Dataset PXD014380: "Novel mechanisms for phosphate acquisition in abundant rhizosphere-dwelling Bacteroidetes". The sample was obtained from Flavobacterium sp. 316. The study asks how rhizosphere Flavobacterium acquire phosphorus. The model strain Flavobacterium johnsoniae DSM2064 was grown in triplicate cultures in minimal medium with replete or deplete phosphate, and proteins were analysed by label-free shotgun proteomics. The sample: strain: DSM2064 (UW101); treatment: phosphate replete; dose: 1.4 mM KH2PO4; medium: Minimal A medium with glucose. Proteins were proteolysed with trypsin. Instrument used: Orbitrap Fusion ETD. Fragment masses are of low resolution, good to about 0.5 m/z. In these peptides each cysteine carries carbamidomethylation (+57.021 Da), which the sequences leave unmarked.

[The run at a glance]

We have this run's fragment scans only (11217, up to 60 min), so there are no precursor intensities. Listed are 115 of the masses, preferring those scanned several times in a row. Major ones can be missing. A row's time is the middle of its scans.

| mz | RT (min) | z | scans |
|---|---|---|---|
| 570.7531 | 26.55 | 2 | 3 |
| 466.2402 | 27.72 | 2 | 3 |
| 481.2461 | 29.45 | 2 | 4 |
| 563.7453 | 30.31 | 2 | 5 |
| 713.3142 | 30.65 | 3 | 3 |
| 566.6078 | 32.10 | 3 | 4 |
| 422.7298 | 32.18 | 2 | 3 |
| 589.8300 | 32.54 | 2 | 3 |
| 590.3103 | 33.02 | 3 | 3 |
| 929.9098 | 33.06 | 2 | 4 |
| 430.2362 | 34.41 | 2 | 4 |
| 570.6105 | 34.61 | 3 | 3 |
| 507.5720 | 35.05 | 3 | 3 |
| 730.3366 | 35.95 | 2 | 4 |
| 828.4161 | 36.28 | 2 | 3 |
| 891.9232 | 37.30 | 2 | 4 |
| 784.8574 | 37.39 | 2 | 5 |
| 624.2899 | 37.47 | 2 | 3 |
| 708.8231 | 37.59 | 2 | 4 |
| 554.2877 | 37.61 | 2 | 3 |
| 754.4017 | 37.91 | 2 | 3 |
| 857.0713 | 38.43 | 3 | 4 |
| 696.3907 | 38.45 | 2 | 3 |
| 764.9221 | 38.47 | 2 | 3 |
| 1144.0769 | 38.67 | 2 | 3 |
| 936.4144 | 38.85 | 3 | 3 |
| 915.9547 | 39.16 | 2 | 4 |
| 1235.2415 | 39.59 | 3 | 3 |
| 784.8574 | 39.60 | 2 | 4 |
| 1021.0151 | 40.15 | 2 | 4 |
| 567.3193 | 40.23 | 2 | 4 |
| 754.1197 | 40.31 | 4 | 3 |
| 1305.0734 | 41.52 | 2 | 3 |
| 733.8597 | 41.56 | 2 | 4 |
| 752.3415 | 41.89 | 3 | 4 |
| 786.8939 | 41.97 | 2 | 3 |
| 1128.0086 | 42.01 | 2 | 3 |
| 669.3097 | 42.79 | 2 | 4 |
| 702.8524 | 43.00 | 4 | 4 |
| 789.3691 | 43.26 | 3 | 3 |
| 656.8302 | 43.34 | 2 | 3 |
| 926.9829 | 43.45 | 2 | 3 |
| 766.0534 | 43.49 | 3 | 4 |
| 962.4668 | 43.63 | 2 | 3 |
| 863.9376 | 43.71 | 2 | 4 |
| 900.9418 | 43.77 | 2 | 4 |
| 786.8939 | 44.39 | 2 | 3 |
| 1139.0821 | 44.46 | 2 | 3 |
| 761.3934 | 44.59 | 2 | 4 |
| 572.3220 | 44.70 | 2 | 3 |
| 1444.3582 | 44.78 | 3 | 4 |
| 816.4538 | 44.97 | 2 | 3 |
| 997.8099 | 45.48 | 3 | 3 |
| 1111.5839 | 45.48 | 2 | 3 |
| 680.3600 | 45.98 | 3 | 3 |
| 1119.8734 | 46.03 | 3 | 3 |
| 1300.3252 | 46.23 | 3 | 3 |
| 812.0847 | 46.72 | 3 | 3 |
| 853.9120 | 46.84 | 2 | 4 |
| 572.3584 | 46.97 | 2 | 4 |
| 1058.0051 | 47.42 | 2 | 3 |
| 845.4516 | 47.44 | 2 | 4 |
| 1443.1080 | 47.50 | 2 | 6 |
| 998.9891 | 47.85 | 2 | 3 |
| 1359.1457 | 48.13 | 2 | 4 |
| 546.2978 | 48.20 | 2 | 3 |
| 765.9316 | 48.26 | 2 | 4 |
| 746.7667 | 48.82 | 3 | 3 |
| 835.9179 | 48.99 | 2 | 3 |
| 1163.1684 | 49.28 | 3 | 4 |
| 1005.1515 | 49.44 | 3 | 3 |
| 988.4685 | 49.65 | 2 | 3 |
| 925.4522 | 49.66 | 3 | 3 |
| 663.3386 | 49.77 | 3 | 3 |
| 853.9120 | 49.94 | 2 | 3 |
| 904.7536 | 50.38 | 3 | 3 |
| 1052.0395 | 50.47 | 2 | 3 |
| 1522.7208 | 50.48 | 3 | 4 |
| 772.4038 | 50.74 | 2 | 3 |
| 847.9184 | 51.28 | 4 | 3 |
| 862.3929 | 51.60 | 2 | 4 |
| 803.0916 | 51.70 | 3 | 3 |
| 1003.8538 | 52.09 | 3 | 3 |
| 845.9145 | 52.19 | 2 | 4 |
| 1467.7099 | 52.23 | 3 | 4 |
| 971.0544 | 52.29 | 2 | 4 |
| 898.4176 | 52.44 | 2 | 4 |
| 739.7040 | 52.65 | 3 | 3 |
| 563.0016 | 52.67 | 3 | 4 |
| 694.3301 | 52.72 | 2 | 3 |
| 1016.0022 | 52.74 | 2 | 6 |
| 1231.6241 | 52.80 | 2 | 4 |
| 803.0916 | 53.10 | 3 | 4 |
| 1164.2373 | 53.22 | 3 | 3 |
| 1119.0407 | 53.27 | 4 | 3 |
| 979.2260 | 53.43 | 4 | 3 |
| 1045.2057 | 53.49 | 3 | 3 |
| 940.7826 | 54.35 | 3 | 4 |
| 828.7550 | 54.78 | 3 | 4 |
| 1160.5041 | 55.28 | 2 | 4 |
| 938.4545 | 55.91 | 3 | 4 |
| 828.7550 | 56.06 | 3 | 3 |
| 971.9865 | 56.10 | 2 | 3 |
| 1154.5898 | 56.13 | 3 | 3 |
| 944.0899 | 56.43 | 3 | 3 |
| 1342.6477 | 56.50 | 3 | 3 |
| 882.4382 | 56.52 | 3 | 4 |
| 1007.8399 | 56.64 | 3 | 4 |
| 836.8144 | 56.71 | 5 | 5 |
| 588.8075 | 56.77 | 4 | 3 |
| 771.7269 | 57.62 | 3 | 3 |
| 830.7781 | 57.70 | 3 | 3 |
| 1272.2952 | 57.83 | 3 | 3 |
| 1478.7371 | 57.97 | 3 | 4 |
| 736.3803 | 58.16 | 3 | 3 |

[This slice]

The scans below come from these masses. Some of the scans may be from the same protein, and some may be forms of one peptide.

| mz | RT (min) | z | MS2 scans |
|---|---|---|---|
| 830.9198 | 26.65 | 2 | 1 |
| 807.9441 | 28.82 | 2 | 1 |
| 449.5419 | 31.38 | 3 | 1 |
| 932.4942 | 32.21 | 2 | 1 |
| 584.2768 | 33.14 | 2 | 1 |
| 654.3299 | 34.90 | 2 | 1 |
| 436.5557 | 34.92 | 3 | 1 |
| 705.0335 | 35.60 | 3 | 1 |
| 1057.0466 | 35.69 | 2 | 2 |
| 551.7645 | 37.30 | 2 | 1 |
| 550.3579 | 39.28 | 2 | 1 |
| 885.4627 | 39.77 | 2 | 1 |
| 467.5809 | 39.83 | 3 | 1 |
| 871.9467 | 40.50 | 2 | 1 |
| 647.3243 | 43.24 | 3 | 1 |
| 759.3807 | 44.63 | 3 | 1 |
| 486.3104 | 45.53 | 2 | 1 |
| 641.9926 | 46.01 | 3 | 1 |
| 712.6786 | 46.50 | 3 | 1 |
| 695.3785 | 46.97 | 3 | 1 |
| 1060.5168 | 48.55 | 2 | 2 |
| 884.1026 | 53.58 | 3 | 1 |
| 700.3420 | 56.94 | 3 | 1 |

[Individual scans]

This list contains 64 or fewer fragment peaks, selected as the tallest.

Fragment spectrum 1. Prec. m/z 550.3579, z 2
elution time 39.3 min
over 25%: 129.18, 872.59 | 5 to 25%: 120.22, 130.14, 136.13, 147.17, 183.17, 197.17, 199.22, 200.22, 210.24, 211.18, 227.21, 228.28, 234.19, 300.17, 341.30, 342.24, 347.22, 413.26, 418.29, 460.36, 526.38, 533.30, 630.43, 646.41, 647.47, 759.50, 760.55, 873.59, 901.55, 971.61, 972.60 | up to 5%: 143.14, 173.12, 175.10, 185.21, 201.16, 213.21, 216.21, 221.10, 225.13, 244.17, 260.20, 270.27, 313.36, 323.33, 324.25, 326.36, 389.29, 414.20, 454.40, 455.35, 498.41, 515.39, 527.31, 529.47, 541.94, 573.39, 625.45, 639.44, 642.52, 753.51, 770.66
Ion assignments:
129.18: y1-H2O
147.17: y1
200.22: a2
210.24: b2-H2O
216.21: y2-H2O
228.28: b2
234.19: y2
313.36: a3
323.33: b3-H2O
341.30: b3
347.22: y3
418.29: y4
454.40: b4
515.39: y5-H2O
533.30: y5
646.41: y6
647.47: y6 iso1
753.51: b7
759.50: y7
760.55: y7 iso1
872.59: y8
873.59: y8 iso1
971.61: y9
972.60: y9 iso1
Suggested sequence: KVIIIDALSK (0.99)
Source protein: prolyl oligopeptidase (f1pep1, A0AAC9CYC7, Flavobacterium anhuiense)

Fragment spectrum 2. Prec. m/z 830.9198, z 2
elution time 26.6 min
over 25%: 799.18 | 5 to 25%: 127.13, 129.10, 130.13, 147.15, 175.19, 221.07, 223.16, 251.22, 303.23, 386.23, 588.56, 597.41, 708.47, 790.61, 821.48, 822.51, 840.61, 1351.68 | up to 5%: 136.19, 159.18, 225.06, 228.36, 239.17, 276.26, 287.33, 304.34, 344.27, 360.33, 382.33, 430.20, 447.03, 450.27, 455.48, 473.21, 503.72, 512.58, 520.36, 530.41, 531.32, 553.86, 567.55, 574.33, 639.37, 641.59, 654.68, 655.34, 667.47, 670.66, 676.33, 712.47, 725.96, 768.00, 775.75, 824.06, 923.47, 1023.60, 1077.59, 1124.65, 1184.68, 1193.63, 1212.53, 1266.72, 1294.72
Ion assignments:
129.10: y1-H2O
147.15: y1
223.16: a2
251.22: b2
303.23: y3
450.27: y4
520.36: b4
821.48: b7
1023.60: b9
1124.65: b10
1193.63: b11-H2O
Suggested sequence: HIIRGEDTTTSM[+15.9949]GVK (0.99)
Source protein: Beta-ketoacyl-[acyl-carrier-protein] synthase III (fabH_3, A0AAC9GIB4, Flavobacterium anhuiense)

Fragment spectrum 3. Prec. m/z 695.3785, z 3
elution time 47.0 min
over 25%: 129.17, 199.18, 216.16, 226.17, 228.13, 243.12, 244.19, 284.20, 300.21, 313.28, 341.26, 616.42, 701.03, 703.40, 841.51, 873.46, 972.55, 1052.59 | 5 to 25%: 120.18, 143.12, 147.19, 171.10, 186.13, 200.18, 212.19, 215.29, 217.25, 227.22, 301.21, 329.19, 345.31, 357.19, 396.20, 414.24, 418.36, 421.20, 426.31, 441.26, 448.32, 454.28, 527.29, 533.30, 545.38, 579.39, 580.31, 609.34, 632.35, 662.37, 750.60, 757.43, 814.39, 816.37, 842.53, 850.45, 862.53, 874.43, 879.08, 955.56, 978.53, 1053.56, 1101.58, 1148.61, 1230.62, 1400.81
Ion assignments:
120.18: imm. F
129.17: y1-H2O
147.19: y1
226.17: y2-H2O
228.13: b3
244.19: y2
313.28: a4
341.26: b4
345.31: y3
426.31: a5
454.28: b5
527.29: y10(2+)
616.42: y6
750.60: y14(2+)
816.37: y15(2+)
841.51: y8
842.53: y8 iso1
955.56: y9
1052.59: y10
1053.56: y10 iso1
Suggested sequence: GGLILMGKDFPNPQGLTTPK (0.99)
Source protein: Serine hydroxymethyltransferase (glyA, A0AAC9GLK1, Flavobacterium anhuiense)

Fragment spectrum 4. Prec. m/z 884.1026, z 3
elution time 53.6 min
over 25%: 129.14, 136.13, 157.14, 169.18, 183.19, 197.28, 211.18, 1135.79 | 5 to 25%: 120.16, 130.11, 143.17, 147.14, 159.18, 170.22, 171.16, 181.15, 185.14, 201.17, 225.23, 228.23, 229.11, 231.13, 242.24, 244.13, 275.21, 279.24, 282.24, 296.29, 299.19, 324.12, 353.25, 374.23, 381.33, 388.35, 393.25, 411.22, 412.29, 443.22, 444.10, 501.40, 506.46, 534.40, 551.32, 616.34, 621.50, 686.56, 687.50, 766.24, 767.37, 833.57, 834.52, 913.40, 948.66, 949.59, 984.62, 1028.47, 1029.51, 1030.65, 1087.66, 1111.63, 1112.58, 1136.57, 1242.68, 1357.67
Ion assignments:
120.16: imm. F
129.14: y1-H2O
136.13: imm. Y
147.14: y1
157.14: a2
185.14: b2
275.21: y2
282.24: b3
296.29: b6(2+)
353.25: a4
381.33: b4
388.35: y3
501.40: y4
686.56: y6
687.50: y6 iso1
833.57: y7
834.52: y7 iso1
948.66: y8
949.59: y8 iso1
1030.65: y16(2+)
1111.63: y9
1112.58: y9 iso1
1135.79: y18(2+)
1242.68: y10
1357.67: y11
Suggested sequence: LAPVPLYCSYEDMYDFGQILKK (0.99)
Source protein: Kynureninase (kynU, A0A444W0G1, Flavobacterium anhuiense)

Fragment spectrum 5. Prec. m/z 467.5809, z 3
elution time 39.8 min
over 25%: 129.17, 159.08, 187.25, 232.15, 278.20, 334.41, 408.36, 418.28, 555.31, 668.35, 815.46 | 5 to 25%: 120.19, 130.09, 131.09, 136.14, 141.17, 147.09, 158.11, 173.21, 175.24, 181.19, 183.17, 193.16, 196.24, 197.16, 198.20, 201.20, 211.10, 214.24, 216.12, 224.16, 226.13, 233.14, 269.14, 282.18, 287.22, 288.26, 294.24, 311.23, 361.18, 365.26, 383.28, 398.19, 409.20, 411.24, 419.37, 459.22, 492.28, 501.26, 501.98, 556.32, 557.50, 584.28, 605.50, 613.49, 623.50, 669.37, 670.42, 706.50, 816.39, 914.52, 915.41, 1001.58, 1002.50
Ion assignments:
120.19: imm. F
131.09: a2
141.17: b2-H2O
158.11: y1-NH3
159.08: b2
175.24: y1
181.19: y3(2+)
232.15: y2
269.14: b3-H2O
278.20: y5(2+)
287.22: b3
334.41: y6(2+) or y9(3+)
361.18: y3
383.28: b4-NH3
408.36: y7(2+)
418.28: y4
419.37: y4 iso1
501.26: y9(2+)
555.31: y5
556.32: y5 iso1
668.35: y6
669.37: y6 iso1
815.46: y7
816.39: y7 iso1
914.52: y8
1001.58: y9
1002.50: y9 iso1
Suggested sequence: ASQLSVFLHGEGR (0.99)
Source protein: Kynureninase (kynU, A0A444W0G1, Flavobacterium anhuiense)

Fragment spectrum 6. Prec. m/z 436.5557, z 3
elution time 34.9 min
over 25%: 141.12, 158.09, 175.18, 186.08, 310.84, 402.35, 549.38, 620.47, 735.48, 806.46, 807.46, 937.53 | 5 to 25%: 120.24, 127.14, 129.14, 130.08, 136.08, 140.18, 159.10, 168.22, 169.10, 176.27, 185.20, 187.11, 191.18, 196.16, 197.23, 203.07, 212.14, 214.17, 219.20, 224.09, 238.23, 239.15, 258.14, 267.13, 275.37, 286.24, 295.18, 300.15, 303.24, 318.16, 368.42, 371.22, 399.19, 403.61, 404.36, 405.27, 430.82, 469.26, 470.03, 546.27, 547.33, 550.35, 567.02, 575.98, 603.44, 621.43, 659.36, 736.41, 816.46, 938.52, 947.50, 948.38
Ion assignments:
120.24: imm. F
158.09: a2
169.10: b2-NH3
175.18: y1
186.08: b2
275.37: y4(2+)
286.24: y2-NH3
300.15: b3
303.24: y2
310.84: y5(2+)
368.42: y6(2+)
371.22: b4
402.35: y3
430.82: parent-H2O(3+)
469.26: y8(2+)
549.38: y4
550.35: y4 iso1
603.44: y5-NH3
620.47: y5
621.43: y5 iso1
735.48: y6
736.41: y6 iso1
806.46: y7
807.46: y7 iso1
937.53: y8
938.52: y8 iso1
Suggested sequence: NANAMADAFVKR (0.99)
Source protein: Serine hydroxymethyltransferase (glyA, A0AAC9GLK1, Flavobacterium anhuiense)

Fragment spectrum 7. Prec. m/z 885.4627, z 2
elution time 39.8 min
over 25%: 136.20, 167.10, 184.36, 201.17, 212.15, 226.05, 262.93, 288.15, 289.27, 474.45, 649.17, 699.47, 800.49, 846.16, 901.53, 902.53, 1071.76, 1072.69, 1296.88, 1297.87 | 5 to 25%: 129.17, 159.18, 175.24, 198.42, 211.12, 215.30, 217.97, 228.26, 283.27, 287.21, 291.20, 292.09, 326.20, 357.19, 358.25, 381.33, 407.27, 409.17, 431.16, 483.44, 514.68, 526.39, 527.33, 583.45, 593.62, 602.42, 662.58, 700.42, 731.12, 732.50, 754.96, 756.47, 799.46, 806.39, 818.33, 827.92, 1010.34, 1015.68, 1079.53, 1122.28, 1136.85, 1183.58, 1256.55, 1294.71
Ion assignments:
175.24: y1
288.15: y2
474.45: y4 or b4
602.42: y5
649.17: y12(2+) or b12(2+)
699.47: b6 or y6
756.47: b7
800.49: y7
901.53: y8
902.53: y8 iso1
1071.76: y10
1072.69: y10 iso1
1296.88: y12
1297.87: y12 iso1
Suggested sequence: DFPNPQGLTTPKGEIR (0.99)
Source protein: Serine hydroxymethyltransferase (glyA, A0AAC9GLK1, Flavobacterium anhuiense)

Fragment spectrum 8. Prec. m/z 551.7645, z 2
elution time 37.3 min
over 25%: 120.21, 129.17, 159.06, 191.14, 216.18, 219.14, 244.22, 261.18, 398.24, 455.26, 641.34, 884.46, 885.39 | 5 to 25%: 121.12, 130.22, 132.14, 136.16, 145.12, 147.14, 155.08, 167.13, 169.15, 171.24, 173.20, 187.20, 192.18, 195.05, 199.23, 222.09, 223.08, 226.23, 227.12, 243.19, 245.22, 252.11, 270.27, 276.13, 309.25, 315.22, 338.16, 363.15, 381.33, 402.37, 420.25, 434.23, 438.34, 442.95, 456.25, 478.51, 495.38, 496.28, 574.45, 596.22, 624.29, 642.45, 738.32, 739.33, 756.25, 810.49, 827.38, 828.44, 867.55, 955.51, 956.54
Ion assignments:
129.17: y1-H2O
147.14: y1
159.06: imm. W
191.14: a2
219.14: b2
243.19: y2-H2O
244.22: y2-NH3
261.18: y2
276.13: b3
398.24: y3
442.95: y7(2+)
455.26: y4
456.25: y4 iso1
624.29: y5-NH3
641.34: y5
642.45: y5 iso1
810.49: y6-NH3
827.38: y6
884.46: y7
885.39: y7 iso1
955.51: y8
956.54: y8 iso1
Suggested sequence: FAGWWGHNK (0.99)
Source protein: Kynureninase (kynU, A0A444W0G1, Flavobacterium anhuiense)

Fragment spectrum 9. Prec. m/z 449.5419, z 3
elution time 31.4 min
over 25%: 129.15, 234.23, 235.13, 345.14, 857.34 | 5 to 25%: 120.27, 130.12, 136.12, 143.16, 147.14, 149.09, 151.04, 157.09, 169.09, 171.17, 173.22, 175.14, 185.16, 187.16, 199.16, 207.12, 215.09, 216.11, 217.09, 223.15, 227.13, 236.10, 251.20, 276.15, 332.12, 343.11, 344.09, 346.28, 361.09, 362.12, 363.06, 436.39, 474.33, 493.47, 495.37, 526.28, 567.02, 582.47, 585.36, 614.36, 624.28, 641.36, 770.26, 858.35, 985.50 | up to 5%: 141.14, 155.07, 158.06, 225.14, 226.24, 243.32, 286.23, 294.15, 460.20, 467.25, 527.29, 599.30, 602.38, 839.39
Ion assignments:
120.27: imm. F
129.15: y1-H2O
136.12: imm. Y
147.14: y1
187.16: a2
215.09: b2
216.11: y2-H2O
234.23: y2
362.12: b3
363.06: y3
526.28: y4
527.29: y4 iso1
641.36: y5
770.26: y6
839.39: y7-H2O
857.34: y7
858.35: y7 iso1
985.50: y8
Suggested sequence: VDFKSEDYESK (0.99)
Source protein: prolyl oligopeptidase (f1pep1, A0AAC9CYC7, Flavobacterium anhuiense)

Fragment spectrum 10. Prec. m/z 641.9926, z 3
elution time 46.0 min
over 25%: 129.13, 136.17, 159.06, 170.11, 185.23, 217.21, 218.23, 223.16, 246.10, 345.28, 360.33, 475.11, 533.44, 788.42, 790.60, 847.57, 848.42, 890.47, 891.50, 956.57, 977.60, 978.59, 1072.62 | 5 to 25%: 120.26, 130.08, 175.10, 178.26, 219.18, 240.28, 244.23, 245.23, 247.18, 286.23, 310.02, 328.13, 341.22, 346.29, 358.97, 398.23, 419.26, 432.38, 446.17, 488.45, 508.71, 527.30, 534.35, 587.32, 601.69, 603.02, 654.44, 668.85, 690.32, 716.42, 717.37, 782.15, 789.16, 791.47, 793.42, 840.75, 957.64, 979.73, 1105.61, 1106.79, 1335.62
Ion assignments:
120.26: imm. F
175.10: y1
218.23: a2
246.10: b2
328.13: b3-NH3 or y3-NH3
345.28: y3
432.38: y4
446.17: y8(2+) or y12(3+)
533.44: y5
534.35: y5 iso1
790.60: y14(2+) or b14(2+)
793.42: y7
890.47: y8
891.50: y8 iso1
977.60: y9
978.59: y9 iso1
1105.61: y10
1106.79: y10 iso1
1335.62: y12
Suggested sequence: NMVPFDDKSPFITSGIR (0.99)
Source protein: Serine hydroxymethyltransferase (glyA, A0AAC9GLK1, Flavobacterium anhuiense)

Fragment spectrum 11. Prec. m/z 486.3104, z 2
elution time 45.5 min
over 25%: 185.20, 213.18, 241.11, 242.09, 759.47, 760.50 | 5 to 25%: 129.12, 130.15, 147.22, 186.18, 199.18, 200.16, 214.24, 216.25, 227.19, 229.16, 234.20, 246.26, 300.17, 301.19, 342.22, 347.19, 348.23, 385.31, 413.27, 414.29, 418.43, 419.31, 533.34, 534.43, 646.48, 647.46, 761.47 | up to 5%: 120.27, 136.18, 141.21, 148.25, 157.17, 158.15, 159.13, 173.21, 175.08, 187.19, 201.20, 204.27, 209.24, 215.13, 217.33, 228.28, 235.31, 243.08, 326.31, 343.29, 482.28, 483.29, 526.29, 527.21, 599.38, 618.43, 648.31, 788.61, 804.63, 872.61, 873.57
Compared with scan 1, this peptide measures about 128.09 Da lighter. Recurring here: that scan's y1, y2, y3, y4, y5, y6, y7 and y8. Shifted by that mass: scan 1's b3 to 213.18 (b2 here), b4 to 326.31 (b3 here).
Ion assignments:
129.12: y1-H2O
147.22: y1
185.20: a2
213.18: b2
216.25: y2-H2O
234.20: y2
326.31: b3
347.19: y3
418.43: y4
419.31: y4 iso1
533.34: y5
646.48: y6
759.47: y7
872.61: y8
Suggested sequence: VIIIDALSK (0.99)
Source protein: prolyl oligopeptidase (f1pep1, A0AAC9CYC7, Flavobacterium anhuiense)

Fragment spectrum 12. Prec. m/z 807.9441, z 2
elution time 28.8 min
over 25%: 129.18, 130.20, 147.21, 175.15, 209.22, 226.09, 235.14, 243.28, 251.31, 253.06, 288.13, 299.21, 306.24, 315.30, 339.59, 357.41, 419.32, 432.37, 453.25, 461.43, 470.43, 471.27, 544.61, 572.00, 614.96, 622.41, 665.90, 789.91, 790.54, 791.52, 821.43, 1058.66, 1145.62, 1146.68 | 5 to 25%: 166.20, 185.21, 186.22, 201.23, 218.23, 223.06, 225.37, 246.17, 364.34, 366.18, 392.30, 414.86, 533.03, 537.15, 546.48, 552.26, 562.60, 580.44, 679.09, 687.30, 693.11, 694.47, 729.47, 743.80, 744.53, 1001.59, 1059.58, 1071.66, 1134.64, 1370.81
Ion assignments:
129.18: y1-H2O
147.21: y1
225.37: b2-H2O
243.28: b2
246.17: y2
357.41: b3
453.25: b4-NH3
470.43: b4
544.61: y5
687.30: y13(2+)
744.53: y7
1001.59: y9
1058.66: y10
1059.58: y10 iso1
1071.66: b10
1145.62: y11
1146.68: y11 iso1
Suggested sequence: NKNISGKEAENALVK (0.99)
Source protein: Serine hydroxymethyltransferase (glyA, A0AAC9GLK1, Flavobacterium anhuiense)

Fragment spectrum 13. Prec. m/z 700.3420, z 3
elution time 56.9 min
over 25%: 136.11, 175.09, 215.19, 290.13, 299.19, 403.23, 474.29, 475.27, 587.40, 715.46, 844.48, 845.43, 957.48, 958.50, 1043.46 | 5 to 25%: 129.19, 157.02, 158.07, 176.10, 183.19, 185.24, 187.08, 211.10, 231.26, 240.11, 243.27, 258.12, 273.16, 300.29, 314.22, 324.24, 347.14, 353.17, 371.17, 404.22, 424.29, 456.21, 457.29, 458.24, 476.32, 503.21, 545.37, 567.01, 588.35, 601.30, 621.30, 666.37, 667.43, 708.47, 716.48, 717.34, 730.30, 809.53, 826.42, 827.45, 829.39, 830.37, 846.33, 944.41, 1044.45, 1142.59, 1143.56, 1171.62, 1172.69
Ion assignments:
136.11: imm. Y
175.09: y1
273.16: y2-NH3
290.13: y2
299.19: a2
403.23: y3
457.29: y4-NH3
474.29: y4
475.27: y4 iso1
587.40: y5
588.35: y5 iso1
601.30: b5
715.46: y6
716.48: y6 iso1
730.30: b6
826.42: y7-H2O
829.39: b7
830.37: b7 iso1
844.48: y7
845.43: y7 iso1
957.48: y8
1043.46: b9
1044.45: b9 iso1
1142.59: b10
1171.62: y10
1172.69: y10 iso1
Suggested sequence: YYGGCEVVDVIEQIAIDR (0.99)
Source protein: Serine hydroxymethyltransferase (glyA, A0AAC9GLK1, Flavobacterium anhuiense)

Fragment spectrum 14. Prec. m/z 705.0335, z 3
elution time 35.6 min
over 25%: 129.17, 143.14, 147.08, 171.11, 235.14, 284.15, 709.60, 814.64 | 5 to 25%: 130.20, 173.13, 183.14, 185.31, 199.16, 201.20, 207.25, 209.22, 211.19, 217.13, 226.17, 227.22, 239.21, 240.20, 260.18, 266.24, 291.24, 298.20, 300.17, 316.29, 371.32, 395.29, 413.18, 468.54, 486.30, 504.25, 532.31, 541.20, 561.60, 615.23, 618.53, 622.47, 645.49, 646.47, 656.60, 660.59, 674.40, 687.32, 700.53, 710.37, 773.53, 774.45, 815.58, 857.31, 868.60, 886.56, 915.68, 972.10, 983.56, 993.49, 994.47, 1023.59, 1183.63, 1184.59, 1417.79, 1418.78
Ion assignments:
143.14: a2
147.08: y1
171.11: b2
266.24: b3-H2O or y2-H2O
284.15: y2
371.32: b4
395.29: y10(3+)
486.30: y4 or b5
656.60: b18(3+)
674.40: y6
700.53: y12-H2O(2+)
709.60: y12(2+)
773.53: y7
774.45: y7 iso1
814.64: y14(2+) or b15(2+)
868.60: y8-H2O
886.56: y8
915.68: y16(2+) or b17(2+)
972.10: y17(2+)
1023.59: y9
1183.63: y10
1184.59: y10 iso1
1417.79: y12
1418.78: y12 iso1
Suggested sequence: GLLSDPIPHCHIVSTTTHK (0.99)
Source protein: Serine hydroxymethyltransferase (glyA, A0AAC9GLK1, Flavobacterium anhuiense)

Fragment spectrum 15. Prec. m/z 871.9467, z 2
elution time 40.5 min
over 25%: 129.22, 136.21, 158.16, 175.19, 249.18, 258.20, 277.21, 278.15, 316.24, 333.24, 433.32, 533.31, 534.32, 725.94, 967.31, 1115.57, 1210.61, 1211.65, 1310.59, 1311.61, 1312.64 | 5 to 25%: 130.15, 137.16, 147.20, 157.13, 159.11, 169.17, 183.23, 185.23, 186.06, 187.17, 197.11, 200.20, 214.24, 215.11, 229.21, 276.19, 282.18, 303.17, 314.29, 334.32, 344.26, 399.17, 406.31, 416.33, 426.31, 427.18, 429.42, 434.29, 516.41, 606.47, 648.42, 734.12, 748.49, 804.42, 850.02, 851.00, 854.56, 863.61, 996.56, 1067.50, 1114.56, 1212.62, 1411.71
Ion assignments:
136.21: imm. Y
157.13: y1-H2O
158.16: y1-NH3
175.19: y1
214.24: y2-H2O
215.11: y2-NH3
249.18: a2
277.21: b2
316.24: y3-NH3
333.24: y3
416.33: b3-NH3
433.32: b3
434.29: b3 iso1
533.31: y5
534.32: y5 iso1
648.42: y6
734.12: y13(2+)
748.49: a6
804.42: y8
967.31: y9
996.56: b8
1114.56: y10
1210.61: b10
1310.59: y12
1311.61: y12 iso1
Suggested sequence: LYRPVFYGVDAETGR (0.99)
Source protein: Serine hydroxymethyltransferase (glyA, A0AAC9GLK1, Flavobacterium anhuiense)

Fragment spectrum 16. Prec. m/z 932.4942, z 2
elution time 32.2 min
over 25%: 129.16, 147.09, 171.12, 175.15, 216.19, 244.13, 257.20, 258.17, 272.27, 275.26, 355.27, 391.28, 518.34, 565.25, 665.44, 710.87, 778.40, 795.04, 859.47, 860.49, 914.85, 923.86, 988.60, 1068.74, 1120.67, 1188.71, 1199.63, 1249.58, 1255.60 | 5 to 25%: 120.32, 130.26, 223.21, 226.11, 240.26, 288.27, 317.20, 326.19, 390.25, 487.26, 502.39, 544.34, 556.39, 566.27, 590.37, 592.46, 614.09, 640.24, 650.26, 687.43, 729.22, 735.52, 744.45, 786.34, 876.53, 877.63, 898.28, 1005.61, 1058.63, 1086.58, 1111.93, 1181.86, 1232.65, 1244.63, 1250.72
Ion assignments: no ion series assigned
Suggested sequence: unidentified

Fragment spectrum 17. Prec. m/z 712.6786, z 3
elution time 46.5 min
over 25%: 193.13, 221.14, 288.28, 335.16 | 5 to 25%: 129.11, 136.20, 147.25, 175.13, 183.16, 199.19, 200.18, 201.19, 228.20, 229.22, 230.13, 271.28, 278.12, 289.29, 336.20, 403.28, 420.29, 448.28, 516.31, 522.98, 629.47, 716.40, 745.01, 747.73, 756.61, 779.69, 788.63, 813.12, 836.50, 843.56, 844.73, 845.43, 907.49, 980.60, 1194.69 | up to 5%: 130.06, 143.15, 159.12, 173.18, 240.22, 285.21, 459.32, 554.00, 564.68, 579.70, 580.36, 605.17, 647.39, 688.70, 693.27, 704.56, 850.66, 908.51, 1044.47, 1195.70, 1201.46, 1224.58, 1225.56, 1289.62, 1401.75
Ion assignments:
136.20: imm. Y
175.13: y1
193.13: a2
221.14: b2
271.28: y2-NH3
288.28: y2
335.16: b3
403.28: y3
420.29: a4
448.28: b4
516.31: y4
522.98: y8(2+)
629.47: y5
716.40: y12(2+)
745.01: y13(2+)
788.63: y14(2+)
844.73: y15(2+)
907.49: y7
1044.47: y8
Suggested sequence: GYNIISGGTDNHM[+15.9949]MLIDLR (0.55); or GYNIISGGTDNHMM[+15.9949]LIDLR (0.45)
Localization is not certain.
Source protein: Serine hydroxymethyltransferase (glyA, A0AAC9GLK1, Flavobacterium anhuiense)

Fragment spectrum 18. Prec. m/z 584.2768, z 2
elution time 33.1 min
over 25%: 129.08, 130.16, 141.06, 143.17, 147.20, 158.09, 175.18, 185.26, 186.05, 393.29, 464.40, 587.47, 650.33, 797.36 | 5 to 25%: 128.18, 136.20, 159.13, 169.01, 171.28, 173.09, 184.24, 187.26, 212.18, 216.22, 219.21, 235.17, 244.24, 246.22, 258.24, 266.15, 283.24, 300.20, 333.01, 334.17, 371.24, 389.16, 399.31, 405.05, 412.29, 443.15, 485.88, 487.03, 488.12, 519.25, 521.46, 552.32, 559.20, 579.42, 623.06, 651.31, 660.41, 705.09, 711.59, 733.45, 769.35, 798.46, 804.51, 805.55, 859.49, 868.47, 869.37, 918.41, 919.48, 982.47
Compared with scan 6, this peptide measures about 140.11 Da lighter. Shared peaks include scan 6's b2, b3 and b4. Shifted by that mass, divided by the ion's charge: scan 6's y8 to 797.36 (y7 here), y8(2+) to 399.31 (y7(2+) here).
Ion assignments:
129.08: y1-H2O
147.20: y1
158.09: a2
169.01: b2-NH3
186.05: b2
246.22: y2
283.24: b3-NH3
300.20: b3
371.24: b4
393.29: y3
399.31: y7(2+)
464.40: y4
579.42: y5
650.33: y6
651.31: y6 iso1
797.36: y7
798.46: y7 iso1
868.47: y8
869.37: y8 iso1
982.47: y9
Suggested sequence: NANAM[+15.9949]ADAFVK (0.99)
Source protein: Serine hydroxymethyltransferase (glyA, A0AAC9GLK1, Flavobacterium anhuiense)

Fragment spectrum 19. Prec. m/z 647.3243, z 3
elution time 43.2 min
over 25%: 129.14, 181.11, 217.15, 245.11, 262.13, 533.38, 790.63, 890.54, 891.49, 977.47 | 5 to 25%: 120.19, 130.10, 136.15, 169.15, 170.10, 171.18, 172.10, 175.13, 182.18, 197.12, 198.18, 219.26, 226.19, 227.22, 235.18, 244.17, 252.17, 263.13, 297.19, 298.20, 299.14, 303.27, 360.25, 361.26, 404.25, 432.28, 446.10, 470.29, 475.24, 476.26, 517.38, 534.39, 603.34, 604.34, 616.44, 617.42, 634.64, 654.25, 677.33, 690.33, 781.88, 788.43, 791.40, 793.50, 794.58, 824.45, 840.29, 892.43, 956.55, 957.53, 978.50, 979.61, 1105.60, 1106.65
Compared with scan 10, this peptide measures about 16.00 Da heavier. The peaks in common include scan 10's y1, y4, y5, y7, y8, y9 and y10. Moved by the same mass: scan 10's b2 to 262.13.
Ion assignments:
120.19: imm. F
175.13: y1
181.11: b3(2+)
244.17: b2-H2O
245.11: b2-NH3
262.13: b2
303.27: b5(2+)
361.26: b3
432.28: y4
446.10: y8(2+) or y12(3+)
533.38: y5
534.39: y5 iso1
790.63: y14(2+)
793.50: y7
840.29: y15(2+)
890.54: y8
891.49: y8 iso1
977.47: y9
978.50: y9 iso1
1105.60: y10
Suggested sequence: NM[+15.9949]VPFDDKSPFITSGIR (0.99)
Source protein: Serine hydroxymethyltransferase (glyA, A0AAC9GLK1, Flavobacterium anhuiense)

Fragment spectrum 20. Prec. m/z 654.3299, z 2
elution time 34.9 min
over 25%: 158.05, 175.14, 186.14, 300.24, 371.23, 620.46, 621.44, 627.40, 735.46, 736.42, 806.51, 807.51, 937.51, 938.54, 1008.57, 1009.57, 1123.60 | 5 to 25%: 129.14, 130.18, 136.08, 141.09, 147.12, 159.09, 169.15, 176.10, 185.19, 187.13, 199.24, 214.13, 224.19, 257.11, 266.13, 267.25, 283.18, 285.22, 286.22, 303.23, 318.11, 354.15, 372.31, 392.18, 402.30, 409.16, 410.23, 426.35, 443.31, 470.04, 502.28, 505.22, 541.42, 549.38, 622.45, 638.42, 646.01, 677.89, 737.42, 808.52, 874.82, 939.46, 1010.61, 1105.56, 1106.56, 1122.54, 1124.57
The same neutral mass as scan 6, in a different charge state and at about the same time. The peaks in common include scan 6's y1, y2, y3, y4, y5, y6, y7 and y8.
Ion assignments:
158.05: a2
169.15: b2-NH3
175.14: y1
186.14: b2
283.18: b3-NH3
285.22: y2-H2O
300.24: b3
303.23: y2
354.15: b4-NH3
371.23: b4
372.31: b4 iso1
402.30: y3
502.28: b5
549.38: y4
620.46: y5
735.46: y6
806.51: y7
937.51: y8
1008.57: y9
1122.54: y10
Suggested sequence: NANAMADAFVKR (0.99)
Source protein: Serine hydroxymethyltransferase (glyA, A0AAC9GLK1, Flavobacterium anhuiense)

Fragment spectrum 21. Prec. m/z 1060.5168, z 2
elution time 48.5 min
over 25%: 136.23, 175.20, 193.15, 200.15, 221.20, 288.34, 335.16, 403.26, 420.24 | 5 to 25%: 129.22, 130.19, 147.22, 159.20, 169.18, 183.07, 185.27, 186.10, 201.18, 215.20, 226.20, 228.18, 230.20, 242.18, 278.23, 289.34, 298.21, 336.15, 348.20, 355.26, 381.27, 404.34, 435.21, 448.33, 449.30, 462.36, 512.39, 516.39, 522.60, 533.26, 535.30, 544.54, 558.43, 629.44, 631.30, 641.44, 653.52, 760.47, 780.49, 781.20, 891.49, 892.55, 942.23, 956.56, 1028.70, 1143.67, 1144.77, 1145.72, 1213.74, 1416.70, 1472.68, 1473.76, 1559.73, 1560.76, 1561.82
Ion assignments:
136.23: imm. Y
175.20: y1
193.15: a2
221.20: b2
288.34: y2
335.16: b3
403.26: y3
404.34: y3 iso1
420.24: a4
448.33: b4
449.30: b4 iso1
516.39: y4
533.26: a5
629.44: y5
631.30: b6-NH3
760.47: y6
780.49: y14(2+)
891.49: y7
1028.70: y8
1472.68: y13
1473.76: b14-H2O
1559.73: y14
Suggested sequence: GYNIISGGTDNHMMLIDLR (0.99)
Source protein: Serine hydroxymethyltransferase (glyA, A0AAC9GLK1, Flavobacterium anhuiense)

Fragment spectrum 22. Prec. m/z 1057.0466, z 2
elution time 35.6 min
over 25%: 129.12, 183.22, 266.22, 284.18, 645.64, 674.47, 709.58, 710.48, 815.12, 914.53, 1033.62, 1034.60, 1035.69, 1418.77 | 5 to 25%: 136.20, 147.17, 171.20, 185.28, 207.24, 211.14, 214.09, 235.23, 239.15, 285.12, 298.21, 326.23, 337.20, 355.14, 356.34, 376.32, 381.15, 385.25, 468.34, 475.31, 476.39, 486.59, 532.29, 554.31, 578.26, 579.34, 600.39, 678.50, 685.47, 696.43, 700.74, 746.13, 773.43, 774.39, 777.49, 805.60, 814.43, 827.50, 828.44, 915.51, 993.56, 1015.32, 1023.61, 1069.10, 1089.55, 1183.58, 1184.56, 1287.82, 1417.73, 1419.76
The same neutral mass as scan 14, in a different charge state and at about the same time. Shared peaks include scan 14's b2, y1, y6, y7, y9, y10, y12 and y12(2+).
Ion assignments:
129.12: y1-H2O
147.17: y1
171.20: b2
266.22: b3-H2O or y2-H2O
284.18: y2 or b3
385.25: y3
468.34: b5-H2O or y4-H2O
674.47: y6
678.50: b7-H2O
696.43: b7
709.58: y12(2+)
773.43: y7
805.60: y14-H2O(2+) or b15-H2O(2+)
814.43: y14(2+) or b15(2+)
1023.61: y9
1183.58: y10
1184.56: y10 iso1
1417.73: y12
Suggested sequence: GLLSDPIPHCHIVSTTTHK (0.99)
Source protein: Serine hydroxymethyltransferase (glyA, A0AAC9GLK1, Flavobacterium anhuiense)

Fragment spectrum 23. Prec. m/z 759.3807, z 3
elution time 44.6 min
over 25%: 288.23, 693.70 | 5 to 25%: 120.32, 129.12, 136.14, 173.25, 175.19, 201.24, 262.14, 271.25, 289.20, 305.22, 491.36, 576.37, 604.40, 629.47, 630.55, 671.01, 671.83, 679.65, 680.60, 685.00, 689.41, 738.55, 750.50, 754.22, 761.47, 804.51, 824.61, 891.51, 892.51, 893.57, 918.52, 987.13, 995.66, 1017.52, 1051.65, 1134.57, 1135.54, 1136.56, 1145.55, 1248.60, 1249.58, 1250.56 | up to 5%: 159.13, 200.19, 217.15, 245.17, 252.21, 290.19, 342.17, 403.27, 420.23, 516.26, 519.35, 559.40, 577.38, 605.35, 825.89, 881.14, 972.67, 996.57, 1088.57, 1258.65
Relative to scan 21, the neutral mass is about 156.10 Da heavier. The peaks in common include scan 21's y1, y2, y3, y4, y5 and y7. Moved by the same mass: scan 21's b3 to 491.36 (b4 here), b4 to 604.40 (b5 here).
Ion assignments:
129.12: a1
136.14: imm. Y
175.19: y1
271.25: y2-NH3
288.23: y2
403.27: y3
491.36: b4
516.26: y4
576.37: a5
604.40: b5
605.35: b5 iso1
629.47: y5
630.55: y5 iso1
671.01: y11-H2O(2+)
679.65: y11(2+)
689.41: a6
693.70: b13(2+)
804.51: b7
824.61: b15(2+)
881.14: b16(2+)
891.51: y7
892.51: y7 iso1
918.52: b9
1134.57: b11
1248.60: b12
Suggested sequence: RGYNIISGGTDNHMMLIDLR (0.99)
Source protein: Serine hydroxymethyltransferase (glyA, A0AAC9GLK1, Flavobacterium anhuiense)

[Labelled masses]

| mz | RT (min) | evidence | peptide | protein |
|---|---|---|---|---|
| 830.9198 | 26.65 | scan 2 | HIIRGEDTTTSM[+15.9949]GVK | Beta-ketoacyl-[acyl-carrier-protein] synthase III (A0AAC9GIB4) |
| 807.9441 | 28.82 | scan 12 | NKNISGKEAENALVK | glyA |
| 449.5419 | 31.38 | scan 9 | VDFKSEDYESK | f1pep1 |
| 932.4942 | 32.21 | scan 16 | unlabelled | - |
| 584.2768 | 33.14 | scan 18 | NANAM[+15.9949]ADAFVK | glyA |
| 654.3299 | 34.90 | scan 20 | NANAMADAFVKR | glyA |
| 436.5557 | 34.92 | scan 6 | NANAMADAFVKR | glyA |
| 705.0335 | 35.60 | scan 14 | GLLSDPIPHCHIVSTTTHK | glyA |
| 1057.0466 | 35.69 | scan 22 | GLLSDPIPHCHIVSTTTHK | glyA |
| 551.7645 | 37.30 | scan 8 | FAGWWGHNK | kynU |
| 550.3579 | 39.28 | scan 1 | KVIIIDALSK | f1pep1 |
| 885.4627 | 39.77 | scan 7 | DFPNPQGLTTPKGEIR | glyA |
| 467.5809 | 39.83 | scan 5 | ASQLSVFLHGEGR | kynU |
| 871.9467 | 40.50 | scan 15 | LYRPVFYGVDAETGR | glyA |
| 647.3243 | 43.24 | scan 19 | NM[+15.9949]VPFDDKSPFITSGIR | glyA |
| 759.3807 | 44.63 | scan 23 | RGYNIISGGTDNHMMLIDLR | glyA |
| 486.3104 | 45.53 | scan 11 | VIIIDALSK | f1pep1 |
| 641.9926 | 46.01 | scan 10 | NMVPFDDKSPFITSGIR | glyA |
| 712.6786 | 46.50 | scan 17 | GYNIISGGTDNHM[+15.9949]MLIDLR (site uncertain) | glyA |
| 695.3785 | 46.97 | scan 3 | GGLILMGKDFPNPQGLTTPK | glyA |
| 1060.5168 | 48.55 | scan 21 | GYNIISGGTDNHMMLIDLR | glyA |
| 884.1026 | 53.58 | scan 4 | LAPVPLYCSYEDMYDFGQILKK | kynU |
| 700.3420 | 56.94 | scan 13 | YYGGCEVVDVIEQIAIDR | glyA |

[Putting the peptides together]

- Scans 1, 9 and 11: 3 peptides of prolyl oligopeptidase (f1pep1, A0AAC9CYC7, Flavobacterium anhuiense). These scans cover residues 168-177 and 426-436 of its 702 residues.
- Scans 3, 6, 7, 10, 12, 13, 14, 15, 17, 18, 19, 20, 21, 22 and 23: 11 peptides of Serine hydroxymethyltransferase (glyA, A0AAC9GLK1, Flavobacterium anhuiense). These scans cover residues 56-73, 131-145, 204-222, 229-252, 300-345 and 353-369 of its 424 residues.
- Scans 4, 5 and 8: 3 peptides of Kynureninase (kynU, A0A444W0G1, Flavobacterium anhuiense). These scans cover residues 270-278, 363-375 and 398-419 of its 424 residues.